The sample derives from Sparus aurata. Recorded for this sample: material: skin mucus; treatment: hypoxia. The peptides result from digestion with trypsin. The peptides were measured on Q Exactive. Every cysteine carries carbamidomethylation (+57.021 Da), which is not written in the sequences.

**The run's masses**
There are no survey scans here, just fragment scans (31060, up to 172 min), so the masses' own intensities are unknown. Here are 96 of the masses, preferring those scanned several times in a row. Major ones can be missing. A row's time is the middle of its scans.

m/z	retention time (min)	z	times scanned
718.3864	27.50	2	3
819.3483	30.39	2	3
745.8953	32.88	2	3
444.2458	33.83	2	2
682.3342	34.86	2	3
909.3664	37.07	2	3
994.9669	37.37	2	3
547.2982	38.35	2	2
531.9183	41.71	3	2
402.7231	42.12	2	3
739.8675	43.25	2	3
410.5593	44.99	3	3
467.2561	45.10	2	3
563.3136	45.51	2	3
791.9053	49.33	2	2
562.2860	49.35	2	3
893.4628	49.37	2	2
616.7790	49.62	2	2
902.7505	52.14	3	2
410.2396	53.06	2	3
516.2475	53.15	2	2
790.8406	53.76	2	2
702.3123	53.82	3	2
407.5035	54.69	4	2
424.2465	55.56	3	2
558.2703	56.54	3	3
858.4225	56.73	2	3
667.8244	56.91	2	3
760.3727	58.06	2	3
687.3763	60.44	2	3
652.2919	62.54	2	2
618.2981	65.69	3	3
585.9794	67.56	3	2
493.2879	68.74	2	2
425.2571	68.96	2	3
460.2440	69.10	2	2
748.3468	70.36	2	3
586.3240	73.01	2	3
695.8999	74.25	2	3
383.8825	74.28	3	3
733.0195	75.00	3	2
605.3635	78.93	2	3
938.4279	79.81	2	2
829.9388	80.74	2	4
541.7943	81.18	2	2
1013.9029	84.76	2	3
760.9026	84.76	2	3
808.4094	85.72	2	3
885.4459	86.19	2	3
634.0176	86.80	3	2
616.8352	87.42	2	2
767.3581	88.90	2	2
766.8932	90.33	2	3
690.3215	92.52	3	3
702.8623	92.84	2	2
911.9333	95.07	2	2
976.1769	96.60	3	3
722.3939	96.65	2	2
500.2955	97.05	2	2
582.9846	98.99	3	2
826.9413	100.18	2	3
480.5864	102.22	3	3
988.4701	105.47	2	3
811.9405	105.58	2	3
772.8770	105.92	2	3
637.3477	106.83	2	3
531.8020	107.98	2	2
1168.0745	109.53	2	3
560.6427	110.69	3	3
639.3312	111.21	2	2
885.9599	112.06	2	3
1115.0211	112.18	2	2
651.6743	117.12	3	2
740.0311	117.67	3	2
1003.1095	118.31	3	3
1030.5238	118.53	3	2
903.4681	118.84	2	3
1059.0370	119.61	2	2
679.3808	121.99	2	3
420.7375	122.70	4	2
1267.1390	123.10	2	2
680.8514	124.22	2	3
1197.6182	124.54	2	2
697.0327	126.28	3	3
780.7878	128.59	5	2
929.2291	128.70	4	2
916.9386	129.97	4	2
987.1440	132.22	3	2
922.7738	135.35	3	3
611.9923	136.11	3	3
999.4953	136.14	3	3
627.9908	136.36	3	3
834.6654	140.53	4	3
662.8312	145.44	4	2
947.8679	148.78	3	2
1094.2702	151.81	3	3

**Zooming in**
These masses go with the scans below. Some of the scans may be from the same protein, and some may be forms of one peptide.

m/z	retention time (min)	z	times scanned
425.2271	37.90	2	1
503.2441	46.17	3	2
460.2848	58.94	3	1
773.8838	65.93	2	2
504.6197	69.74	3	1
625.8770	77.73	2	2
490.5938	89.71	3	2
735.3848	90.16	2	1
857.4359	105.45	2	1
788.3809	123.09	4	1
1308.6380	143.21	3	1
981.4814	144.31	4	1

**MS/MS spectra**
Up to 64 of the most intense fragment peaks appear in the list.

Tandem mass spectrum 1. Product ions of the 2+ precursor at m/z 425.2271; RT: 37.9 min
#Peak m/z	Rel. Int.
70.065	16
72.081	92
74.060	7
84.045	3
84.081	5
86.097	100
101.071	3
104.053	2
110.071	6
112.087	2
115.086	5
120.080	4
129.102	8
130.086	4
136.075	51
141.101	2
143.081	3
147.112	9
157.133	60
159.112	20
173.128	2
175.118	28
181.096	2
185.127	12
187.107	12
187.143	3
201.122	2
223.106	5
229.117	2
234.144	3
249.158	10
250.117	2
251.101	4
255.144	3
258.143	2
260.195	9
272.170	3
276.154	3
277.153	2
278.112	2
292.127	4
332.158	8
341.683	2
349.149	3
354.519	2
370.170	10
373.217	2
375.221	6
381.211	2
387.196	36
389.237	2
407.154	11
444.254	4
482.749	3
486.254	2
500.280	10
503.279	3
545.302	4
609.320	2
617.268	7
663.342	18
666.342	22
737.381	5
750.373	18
Proposed sequence: VSYIPDR (99%)
Protein: Filamin B (FLNB, A0A671XU40)
What each peak is: 70.065 -> immonium P; 72.081 -> immonium V; 86.097 -> immonium L/I; 112.087 -> immonium R-NH3; 136.075 -> immonium Y; 159.112 -> a2+; 175.118 -> y1+; 187.107 -> b2+; 223.106 -> int SY-CO; 249.158 -> int YI-CO; 251.101 -> int SY; 277.153 -> int YI; 332.158 -> b3-H2O+; 370.170 -> y3-NH3+; 387.196 -> y3+; 500.280 -> y4+; 663.342 -> y5+; 750.373 -> y6+

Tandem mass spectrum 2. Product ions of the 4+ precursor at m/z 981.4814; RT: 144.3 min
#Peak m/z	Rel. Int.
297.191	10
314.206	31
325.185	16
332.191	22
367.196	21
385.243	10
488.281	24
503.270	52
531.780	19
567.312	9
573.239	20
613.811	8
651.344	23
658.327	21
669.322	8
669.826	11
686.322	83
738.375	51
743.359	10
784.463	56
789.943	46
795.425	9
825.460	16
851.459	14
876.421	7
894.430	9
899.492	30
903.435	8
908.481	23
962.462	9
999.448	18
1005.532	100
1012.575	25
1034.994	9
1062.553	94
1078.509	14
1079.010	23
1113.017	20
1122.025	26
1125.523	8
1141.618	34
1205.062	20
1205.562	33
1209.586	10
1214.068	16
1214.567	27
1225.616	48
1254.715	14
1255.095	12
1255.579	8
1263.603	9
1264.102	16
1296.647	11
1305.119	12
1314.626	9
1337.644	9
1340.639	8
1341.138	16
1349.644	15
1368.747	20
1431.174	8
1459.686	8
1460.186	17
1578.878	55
Proposed sequence: YNGTHIPESPLQFYVNHASSPSVTAYGPGLSYGVANK (99%)
Protein: Filamin B (FLNB, A0A671XU40)
What each peak is: 325.185 -> int GPGL; 332.191 -> y3+; 488.281 -> y5+; 503.270 -> y10++; 531.780 -> y11++; 573.239 -> b5+; 651.344 -> y6+; 658.327 -> a6+; 669.322 -> b12++; 669.826 -> b12++ 13C; 686.322 -> b6+; 738.375 -> y7+; 851.459 -> y8+; 876.421 -> b24+++; 908.481 -> y9+; 999.448 -> b9+; 1005.532 -> y10+; 1034.994 -> b18++; 1062.553 -> y11+; 1078.509 -> b19++; 1079.010 -> b19++ 13C; 1113.017 -> b20-H2O++; 1122.025 -> b20++; 1205.062 -> b22-H2O++; 1205.562 -> b22-NH3++; 1209.586 -> b11+; 1214.068 -> b22++; 1214.567 -> b22++ 13C; 1225.616 -> y12+; 1255.095 -> b23-NH3++; 1263.603 -> b23++; 1264.102 -> b23++ 13C; 1296.647 -> y13+; 1305.119 -> b24-H2O++; 1337.644 -> b12+; 1340.639 -> b25-H2O++; 1341.138 -> b25-NH3++; 1349.644 -> b25++; 1431.174 -> b26++; 1459.686 -> b27++; 1460.186 -> b27++ 13C

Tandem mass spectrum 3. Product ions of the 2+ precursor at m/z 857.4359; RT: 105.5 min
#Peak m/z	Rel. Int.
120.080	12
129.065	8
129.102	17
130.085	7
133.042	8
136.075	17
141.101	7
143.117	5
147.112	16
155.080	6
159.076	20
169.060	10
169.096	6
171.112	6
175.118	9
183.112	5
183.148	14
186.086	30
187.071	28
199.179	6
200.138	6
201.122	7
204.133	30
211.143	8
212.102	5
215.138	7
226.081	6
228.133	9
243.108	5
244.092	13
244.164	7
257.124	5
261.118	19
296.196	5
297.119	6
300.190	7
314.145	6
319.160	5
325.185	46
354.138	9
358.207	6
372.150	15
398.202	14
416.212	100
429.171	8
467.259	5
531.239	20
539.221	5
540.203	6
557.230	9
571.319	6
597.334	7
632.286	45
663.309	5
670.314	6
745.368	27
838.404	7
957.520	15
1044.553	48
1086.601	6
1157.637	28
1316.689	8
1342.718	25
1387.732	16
Proposed sequence: DAGQGQLSVLITDPDGK (99%)
Protein: Filamin B (FLNB, A0A671XU40)
What each peak is: 129.065 -> int AG; 129.102 -> y1-H2O+; 130.085 -> y1-NH3+; 147.112 -> y1+; 159.076 -> a2+; 169.060 -> b2-H2O+; 183.112 -> int LS-H2O; 186.086 -> int GQ; 187.071 -> b2+; 201.122 -> int LS; 204.133 -> y2+; 215.138 -> int IT; 226.081 -> b3-H2O+; 243.108 -> int GQG; 244.092 -> b3+; 257.124 -> int AGQ; 300.190 -> int LSV; 314.145 -> int QGQ; 319.160 -> y3+; 354.138 -> b4-H2O+; 372.150 -> b4+; 398.202 -> y4-H2O+; 416.212 -> y4+; 429.171 -> b5+; 531.239 -> y5+; 539.221 -> b6-H2O+; 540.203 -> b6-NH3+; 557.230 -> b6+; 632.286 -> y6+; 670.314 -> b7+; 745.368 -> y7+; 838.404 -> b9-H2O+; 957.520 -> y9+; 1044.553 -> y10+; 1157.637 -> y11+; 1342.718 -> y13+

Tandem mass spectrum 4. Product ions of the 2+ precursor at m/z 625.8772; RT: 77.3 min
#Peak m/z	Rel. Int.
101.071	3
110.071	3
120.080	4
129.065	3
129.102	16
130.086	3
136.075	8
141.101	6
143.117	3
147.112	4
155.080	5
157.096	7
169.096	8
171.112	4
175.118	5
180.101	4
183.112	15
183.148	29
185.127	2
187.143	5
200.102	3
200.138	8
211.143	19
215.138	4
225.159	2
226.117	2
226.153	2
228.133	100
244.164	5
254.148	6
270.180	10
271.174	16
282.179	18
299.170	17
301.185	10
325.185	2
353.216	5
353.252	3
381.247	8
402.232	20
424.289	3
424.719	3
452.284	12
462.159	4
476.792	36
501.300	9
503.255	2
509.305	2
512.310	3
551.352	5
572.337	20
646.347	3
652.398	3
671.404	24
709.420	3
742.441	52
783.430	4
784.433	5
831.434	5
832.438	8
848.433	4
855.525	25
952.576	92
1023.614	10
Proposed sequence: AGVAPLAVAVTGPK (99%)
Protein: Filamin B (FLNB, A0A671XU40)
What each peak is: 101.071 -> a2+; 129.065 -> b2+; 129.102 -> y1-H2O+; 130.086 -> y1-NH3+; 141.101 -> int AP-CO; 143.117 -> int VA-CO; 147.112 -> y1+; 155.080 -> int GP; 157.096 -> int GV; 169.096 -> int AP; 171.112 -> int VA; 183.148 -> int PL-CO; 185.127 -> int LA; 200.138 -> a3+; 211.143 -> int PL; 226.153 -> y2-H2O+; 228.133 -> b3+; 244.164 -> y2+; 270.180 -> int VAV; 271.174 -> a4+; 282.179 -> int APL; 299.170 -> b4+; 301.185 -> y3+; 325.185 -> int GVAP; 353.216 -> int APLA; 381.247 -> int VAPL; 402.232 -> y4+; 452.284 -> int PLAVA; 476.792 -> y10++; 501.300 -> y5+; 509.305 -> b6+; 512.310 -> y11++; 551.352 -> int PLAVAV; 572.337 -> y6+; 671.404 -> y7+; 742.441 -> y8+; 855.525 -> y9+; 952.576 -> y10+; 1023.614 -> y11+

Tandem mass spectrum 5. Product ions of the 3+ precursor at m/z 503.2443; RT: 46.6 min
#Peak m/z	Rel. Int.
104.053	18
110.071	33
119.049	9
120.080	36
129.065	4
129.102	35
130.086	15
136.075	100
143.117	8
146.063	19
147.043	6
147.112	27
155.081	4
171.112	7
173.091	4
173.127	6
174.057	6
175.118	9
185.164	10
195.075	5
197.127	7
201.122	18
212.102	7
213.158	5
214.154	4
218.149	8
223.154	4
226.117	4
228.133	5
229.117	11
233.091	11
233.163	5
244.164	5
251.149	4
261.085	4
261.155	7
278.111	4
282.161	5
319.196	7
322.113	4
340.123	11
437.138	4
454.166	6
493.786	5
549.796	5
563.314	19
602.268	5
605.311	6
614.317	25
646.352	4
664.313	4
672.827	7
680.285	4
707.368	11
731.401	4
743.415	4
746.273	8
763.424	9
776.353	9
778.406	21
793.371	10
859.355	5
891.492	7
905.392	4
Proposed sequence: YNSDHIAGSPFTAK (99%)
Protein: Filamin B (FLNB, A0A671XU40)
What each peak is: 110.071 -> immonium H; 120.080 -> immonium F; 129.065 -> int AG; 129.102 -> y1-H2O+; 130.086 -> y1-NH3+; 136.075 -> immonium Y; 147.112 -> y1+; 155.081 -> int TA-H2O; 173.091 -> int TA; 201.122 -> y2-NH3+; 218.149 -> y2+; 223.154 -> int HI-CO; 251.149 -> int HI; 261.085 -> b2-NH3+; 278.111 -> b2+; 282.161 -> y5++; 319.196 -> y3+; 322.113 -> int SDH-H2O; 340.123 -> int SDH; 454.166 -> int NSDH; 563.314 -> y5+; 664.313 -> y13-NH3++; 672.827 -> y13++; 707.368 -> y7+; 778.406 -> y8+; 891.492 -> y9+

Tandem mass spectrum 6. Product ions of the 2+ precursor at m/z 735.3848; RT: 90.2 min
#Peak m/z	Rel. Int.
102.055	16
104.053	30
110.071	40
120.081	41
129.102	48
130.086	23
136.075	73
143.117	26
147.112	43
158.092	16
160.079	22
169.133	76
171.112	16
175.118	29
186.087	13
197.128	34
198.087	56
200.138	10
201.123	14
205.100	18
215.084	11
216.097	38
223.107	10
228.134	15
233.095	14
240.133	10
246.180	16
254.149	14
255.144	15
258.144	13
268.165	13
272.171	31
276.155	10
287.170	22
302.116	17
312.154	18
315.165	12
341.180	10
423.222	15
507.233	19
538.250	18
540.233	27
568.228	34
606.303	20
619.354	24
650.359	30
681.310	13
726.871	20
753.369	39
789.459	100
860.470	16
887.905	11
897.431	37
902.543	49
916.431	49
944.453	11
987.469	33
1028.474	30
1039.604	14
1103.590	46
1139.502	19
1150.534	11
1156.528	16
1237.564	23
Proposed sequence: MANNHIGISFIPR (99%)
Protein: Filamin B (FLNB, A0A671XU40)
What each peak is: 104.053 -> immonium M; 110.071 -> immonium H; 120.081 -> immonium F; 158.092 -> y1-NH3+; 175.118 -> y1+; 240.133 -> int GIS-H2O; 255.144 -> y2-NH3+; 258.144 -> int GIS; 272.171 -> y2+; 540.233 -> a5+; 568.228 -> b5+; 619.354 -> y5+; 681.310 -> b6+; 726.871 -> precursor-NH3++; 789.459 -> y7+; 902.543 -> y8+; 1039.604 -> y9+
Further peaks fit a co-eluting peptide: GSAVQMYPVDFEK, charge 2, m/z 735.85; its peaks: 147.112 -> y1+; 216.097 -> b3+; 276.155 -> y2+; 315.165 -> b4+; 423.222 -> y3+; 538.250 -> y4+; 897.431 -> y7+; 1028.474 -> y8+; 1156.528 -> y9+

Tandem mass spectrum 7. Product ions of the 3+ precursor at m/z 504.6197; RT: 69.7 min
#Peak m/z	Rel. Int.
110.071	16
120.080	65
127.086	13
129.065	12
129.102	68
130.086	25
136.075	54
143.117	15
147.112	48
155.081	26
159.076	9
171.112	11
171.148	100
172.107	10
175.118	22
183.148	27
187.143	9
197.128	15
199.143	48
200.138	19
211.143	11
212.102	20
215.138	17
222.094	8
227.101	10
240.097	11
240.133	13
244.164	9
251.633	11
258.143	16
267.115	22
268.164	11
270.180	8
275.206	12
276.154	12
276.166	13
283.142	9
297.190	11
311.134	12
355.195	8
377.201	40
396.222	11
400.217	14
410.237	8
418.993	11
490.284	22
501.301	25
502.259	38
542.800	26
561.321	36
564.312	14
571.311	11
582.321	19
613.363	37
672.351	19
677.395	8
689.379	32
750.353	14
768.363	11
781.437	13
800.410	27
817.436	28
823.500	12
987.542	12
Proposed sequence: VVATGPGLQQALTEK (99%)
Protein: Filamin B (FLNB, A0A671XU40)
What each peak is: 127.086 -> int GP-CO; 129.102 -> y1-H2O+; 130.086 -> y1-NH3+; 143.117 -> int VA-CO; 147.112 -> y1+; 155.081 -> int GP; 159.076 -> int TG; 171.112 -> int VA; 171.148 -> a2+; 187.143 -> int LT-CO; 197.128 -> int LT-H2O; 199.143 -> b2+; 212.102 -> int GPG; 215.138 -> int LT; 258.143 -> y2-H2O+; 268.164 -> int PGL; 270.180 -> b3+; 276.154 -> y2+; 377.201 -> y3+; 396.222 -> int PGLQ; 400.217 -> y7-H2O++; 410.237 -> b5-H2O+; 490.284 -> y4+; 542.800 -> y10++; 561.321 -> y5+; 564.312 -> b7-H2O+; 571.311 -> y11++; 582.321 -> b7+; 672.351 -> y6-NH3+; 677.395 -> b8-H2O+; 689.379 -> y6+; 800.410 -> y7-NH3+; 817.436 -> y7+; 987.542 -> y9+

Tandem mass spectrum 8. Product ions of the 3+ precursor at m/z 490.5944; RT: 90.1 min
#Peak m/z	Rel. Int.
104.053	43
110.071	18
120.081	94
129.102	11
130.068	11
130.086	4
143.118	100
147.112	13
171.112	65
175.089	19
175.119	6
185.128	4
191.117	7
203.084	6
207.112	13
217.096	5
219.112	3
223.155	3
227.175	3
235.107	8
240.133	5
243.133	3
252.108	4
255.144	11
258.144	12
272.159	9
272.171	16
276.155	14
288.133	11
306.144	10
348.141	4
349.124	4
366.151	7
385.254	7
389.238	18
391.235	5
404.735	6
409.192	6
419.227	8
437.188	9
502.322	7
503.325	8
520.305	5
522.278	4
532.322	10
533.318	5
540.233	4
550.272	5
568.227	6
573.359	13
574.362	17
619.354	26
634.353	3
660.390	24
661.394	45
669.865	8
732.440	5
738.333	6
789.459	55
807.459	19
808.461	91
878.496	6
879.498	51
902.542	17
The same neutral mass as scan 6, in a different charge state and at about the same time. Recurring here: that scan's b5+, y1+, y2+, y5+, y7+ and y8+.
Proposed sequence: MANNHIGISFIPR (99%)
Protein: Filamin B (FLNB, A0A671XU40)
What each peak is: 104.053 -> immonium M; 110.071 -> immonium H; 120.081 -> immonium F; 175.089 -> a2+; 175.119 -> y1+; 203.084 -> b2+; 240.133 -> int GIS-H2O; 255.144 -> y2-NH3+; 258.144 -> int GIS; 272.171 -> y2+; 366.151 -> int NNH; 385.254 -> y3+; 437.188 -> int ANNH; 520.305 -> y9++; 532.322 -> y4+; 540.233 -> a5+; 568.227 -> b5+; 619.354 -> y5+; 634.353 -> y11++; 669.865 -> y12++; 732.440 -> y6+; 738.333 -> b7+; 789.459 -> y7+; 902.542 -> y8+
Further peaks fit a co-eluting peptide: VAFSALIEK, charge 2, m/z 489.29; its peaks: 147.112 -> y1+; 171.112 -> b2+; 276.155 -> y2+; 389.238 -> y3+; 502.322 -> y4+; 573.359 -> y5+; 660.390 -> y6+; 807.459 -> y7+; 878.496 -> y8+

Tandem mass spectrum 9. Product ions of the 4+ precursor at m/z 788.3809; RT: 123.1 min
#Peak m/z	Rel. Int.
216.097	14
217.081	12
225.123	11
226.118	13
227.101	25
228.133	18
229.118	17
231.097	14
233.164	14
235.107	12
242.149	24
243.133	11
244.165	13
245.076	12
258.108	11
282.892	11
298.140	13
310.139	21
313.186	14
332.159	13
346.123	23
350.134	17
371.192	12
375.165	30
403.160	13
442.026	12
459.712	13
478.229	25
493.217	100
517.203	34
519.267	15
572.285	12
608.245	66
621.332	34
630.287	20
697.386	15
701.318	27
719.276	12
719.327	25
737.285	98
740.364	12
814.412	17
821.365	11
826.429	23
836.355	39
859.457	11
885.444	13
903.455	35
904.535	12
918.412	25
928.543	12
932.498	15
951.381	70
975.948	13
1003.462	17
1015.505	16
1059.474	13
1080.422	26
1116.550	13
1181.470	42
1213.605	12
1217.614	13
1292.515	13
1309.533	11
Proposed sequence: EAGYGGLALAIEGPSKVDIQTEDVEDGTCR (90%)
Protein: Filamin B (FLNB, A0A671XU40)
What each peak is: 217.081 -> int ED-CO; 225.123 -> int IE-H2O; 228.133 -> int GGL; 229.118 -> int DI; 231.097 -> int TE; 242.149 -> int IQ; 243.133 -> int IE; 245.076 -> int ED; 258.108 -> b3+; 313.186 -> int PSK; 346.123 -> int TED; 371.192 -> int AIEG; 403.160 -> b4-H2O+; 493.217 -> y4+; 517.203 -> b6-H2O+; 608.245 -> y5+; 630.287 -> b7-H2O+; 701.318 -> b8-H2O+; 719.276 -> y6-H2O+; 719.327 -> b8+; 737.285 -> y6+; 814.412 -> b9-H2O+; 836.355 -> y7+; 885.444 -> b10-H2O+; 903.455 -> b10+; 951.381 -> y8+; 1003.462 -> y18++; 1059.474 -> y19-NH3++; 1080.422 -> y9+; 1181.470 -> y10+; 1309.533 -> y11+

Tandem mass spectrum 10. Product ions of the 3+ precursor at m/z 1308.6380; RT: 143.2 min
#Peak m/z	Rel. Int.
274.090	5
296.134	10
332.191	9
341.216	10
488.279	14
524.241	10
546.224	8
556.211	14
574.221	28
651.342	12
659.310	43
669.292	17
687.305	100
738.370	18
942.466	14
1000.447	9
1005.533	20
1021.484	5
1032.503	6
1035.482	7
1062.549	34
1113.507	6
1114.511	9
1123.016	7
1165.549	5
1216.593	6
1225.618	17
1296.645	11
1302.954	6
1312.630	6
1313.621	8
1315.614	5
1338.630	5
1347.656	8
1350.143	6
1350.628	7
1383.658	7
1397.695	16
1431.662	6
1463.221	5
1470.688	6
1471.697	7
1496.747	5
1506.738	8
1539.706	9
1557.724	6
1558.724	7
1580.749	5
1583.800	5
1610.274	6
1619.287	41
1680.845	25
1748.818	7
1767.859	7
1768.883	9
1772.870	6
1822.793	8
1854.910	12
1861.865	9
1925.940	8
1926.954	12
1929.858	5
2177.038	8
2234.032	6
Relative to scan 2, the neutral mass is about 1.00 Da heavier. The peaks in common include that scan's y3+, y5+, y6+, y7+, y10+, y11+, y12+ and y13+. Moved by the same mass, divided by the ion's charge: scan 2's b5+ to 574.221, b6+ to 687.305, b12+ to 1338.630, b18++ to 1035.482, b25++ to 1350.143.
Proposed sequence: YN(deam)GTHIPESPLQFYVNHASSPSVTAYGPGLSYGVANK (95%)
Protein: Filamin B (FLNB, A0A671XU40)
What each peak is: 296.134 -> int GTH; 332.191 -> y3+; 488.279 -> y5+; 546.224 -> a5+; 556.211 -> b5-H2O+; 574.221 -> b5+; 651.342 -> y6+; 659.310 -> a6+; 669.292 -> b6-H2O+; 687.305 -> b6+; 738.370 -> y7+; 1005.533 -> y10+; 1035.482 -> b18++; 1062.549 -> y11+; 1113.507 -> b20-H2O++; 1225.618 -> y12+; 1296.645 -> y13+; 1302.954 -> precursor-NH3+++; 1338.630 -> b12+; 1350.143 -> b25++; 1397.695 -> y14+; 1431.662 -> b26++; 1496.747 -> y15+; 1583.800 -> y16+; 1610.274 -> y31-H2O++; 1619.287 -> y31++; 1680.845 -> y17+; 1767.859 -> y18+; 1854.910 -> y19+; 1861.865 -> b16+; 1925.940 -> y20+; 1926.954 -> y20+ 13C; 2177.038 -> y22+

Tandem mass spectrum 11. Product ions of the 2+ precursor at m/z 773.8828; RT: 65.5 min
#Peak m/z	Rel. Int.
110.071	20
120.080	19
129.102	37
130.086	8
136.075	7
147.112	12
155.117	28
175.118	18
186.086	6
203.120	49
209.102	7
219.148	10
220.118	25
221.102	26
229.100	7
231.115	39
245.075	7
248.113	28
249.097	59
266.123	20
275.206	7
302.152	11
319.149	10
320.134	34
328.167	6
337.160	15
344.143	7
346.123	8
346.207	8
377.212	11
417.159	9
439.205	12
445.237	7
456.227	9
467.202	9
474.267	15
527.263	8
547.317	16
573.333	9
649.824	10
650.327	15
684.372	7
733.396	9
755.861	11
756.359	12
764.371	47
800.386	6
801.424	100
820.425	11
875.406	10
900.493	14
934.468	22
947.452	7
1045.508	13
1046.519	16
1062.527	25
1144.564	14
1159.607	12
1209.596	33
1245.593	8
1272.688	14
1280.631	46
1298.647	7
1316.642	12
Proposed sequence: VMATDEVPMVQAQK (99%)
Protein: Filamin B (FLNB, A0A671XU40)
What each peak is: 129.102 -> y1-H2O+; 130.086 -> y1-NH3+; 147.112 -> y1+; 203.120 -> a2+; 231.115 -> b2+; 302.152 -> b3+; 328.167 -> int VPM; 344.143 -> int DEV; 346.123 -> int TDE; 346.207 -> y3+; 417.159 -> int ATDE; 456.227 -> int PMVQ; 474.267 -> y4+; 527.263 -> int PMVQA; 573.333 -> y5+; 649.824 -> y12-H2O++; 650.327 -> y12-H2O++ 13C; 801.424 -> y7+; 900.493 -> y8+; 1144.564 -> y10+; 1316.642 -> y12+
Further peaks fit a co-eluting peptide: QHAFQNSWGITTR, charge 2, m/z 773.38; its peaks: 175.118 -> y1+; 266.123 -> b2+; 337.160 -> b3+; 377.212 -> y3+; 547.317 -> y5+; 733.396 -> y6+; 820.425 -> y7+; 934.468 -> y8+; 1062.527 -> y9+; 1209.596 -> y10+; 1280.631 -> y11+

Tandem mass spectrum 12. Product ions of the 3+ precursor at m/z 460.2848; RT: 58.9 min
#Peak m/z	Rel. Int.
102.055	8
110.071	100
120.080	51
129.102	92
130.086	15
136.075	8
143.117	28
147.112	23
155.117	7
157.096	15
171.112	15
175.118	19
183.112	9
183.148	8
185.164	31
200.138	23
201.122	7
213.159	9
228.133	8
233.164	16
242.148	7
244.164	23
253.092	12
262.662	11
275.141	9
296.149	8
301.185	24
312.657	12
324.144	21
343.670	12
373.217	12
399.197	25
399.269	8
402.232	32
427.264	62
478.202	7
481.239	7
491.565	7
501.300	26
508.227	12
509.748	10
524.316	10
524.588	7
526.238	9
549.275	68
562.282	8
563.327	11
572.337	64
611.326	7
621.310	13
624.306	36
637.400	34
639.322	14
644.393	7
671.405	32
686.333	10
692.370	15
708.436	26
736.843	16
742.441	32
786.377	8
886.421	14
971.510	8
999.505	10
Against scan 4, the neutral mass is about 128.09 Da heavier. Recurring here: scan 4's y1+, y2+, y3+, y4+, y5+, y6+, y7+ and y8+. Moved by the same mass: that scan's b4+ to 427.264 (b5+ here), b6+ to 637.400 (b7+ here).
Proposed sequence: KAGVAPLAVAVTGPK (99%)
Protein: Filamin B (FLNB, A0A671XU40)
What each peak is: 120.080 -> b3-H2O++; 129.102 -> y1-H2O+; 130.086 -> y1-NH3+; 147.112 -> y1+; 183.112 -> b2-NH3+; 200.138 -> b2+; 228.133 -> int AGV; 242.148 -> y5-H2O++; 244.164 -> y2+; 262.662 -> b6++; 301.185 -> y3+; 399.269 -> a5+; 402.232 -> y4+; 427.264 -> b5+; 501.300 -> y5+; 524.316 -> b6+; 572.337 -> y6+; 637.400 -> b7+; 671.405 -> y7+; 708.436 -> b8+; 742.441 -> y8+
Further peaks fit a co-eluting peptide: HWTTLIPQHDK, charge 3, m/z 459.24; its peaks: 324.144 -> b2+; 399.197 -> y3+; 526.238 -> b4+; 624.306 -> y5+; 639.322 -> b5+

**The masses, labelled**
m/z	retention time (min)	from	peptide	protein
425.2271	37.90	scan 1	VSYIPDR	FLNB
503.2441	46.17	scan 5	YNSDHIAGSPFTAK	FLNB
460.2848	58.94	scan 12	KAGVAPLAVAVTGPK	FLNB
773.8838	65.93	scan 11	VMATDEVPMVQAQK	FLNB
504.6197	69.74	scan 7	VVATGPGLQQALTEK	FLNB
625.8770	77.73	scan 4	AGVAPLAVAVTGPK	FLNB
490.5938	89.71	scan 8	MANNHIGISFIPR	FLNB
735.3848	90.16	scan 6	MANNHIGISFIPR	FLNB
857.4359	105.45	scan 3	DAGQGQLSVLITDPDGK	FLNB
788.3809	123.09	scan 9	EAGYGGLALAIEGPSKVDIQTEDVEDGTCR	FLNB
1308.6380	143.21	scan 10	YN(deam)GTHIPESPLQFYVNHASSPSVTAYGPGLSYGVANK	FLNB
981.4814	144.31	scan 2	YNGTHIPESPLQFYVNHASSPSVTAYGPGLSYGVANK	FLNB

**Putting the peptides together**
- Scans 1, 2, 3, 4, 5, 6, 7, 8, 9, 10, 11 and 12: 10 peptides of Filamin B (FLNB, A0A671XU40). These scans cover residues 1328-1342, 1446-1460, 1542-1558, 1574-1580, 1698-1711, 1803-1839, 1895-1908, 1958-1970 and 2030-2059 of its 2605 residues.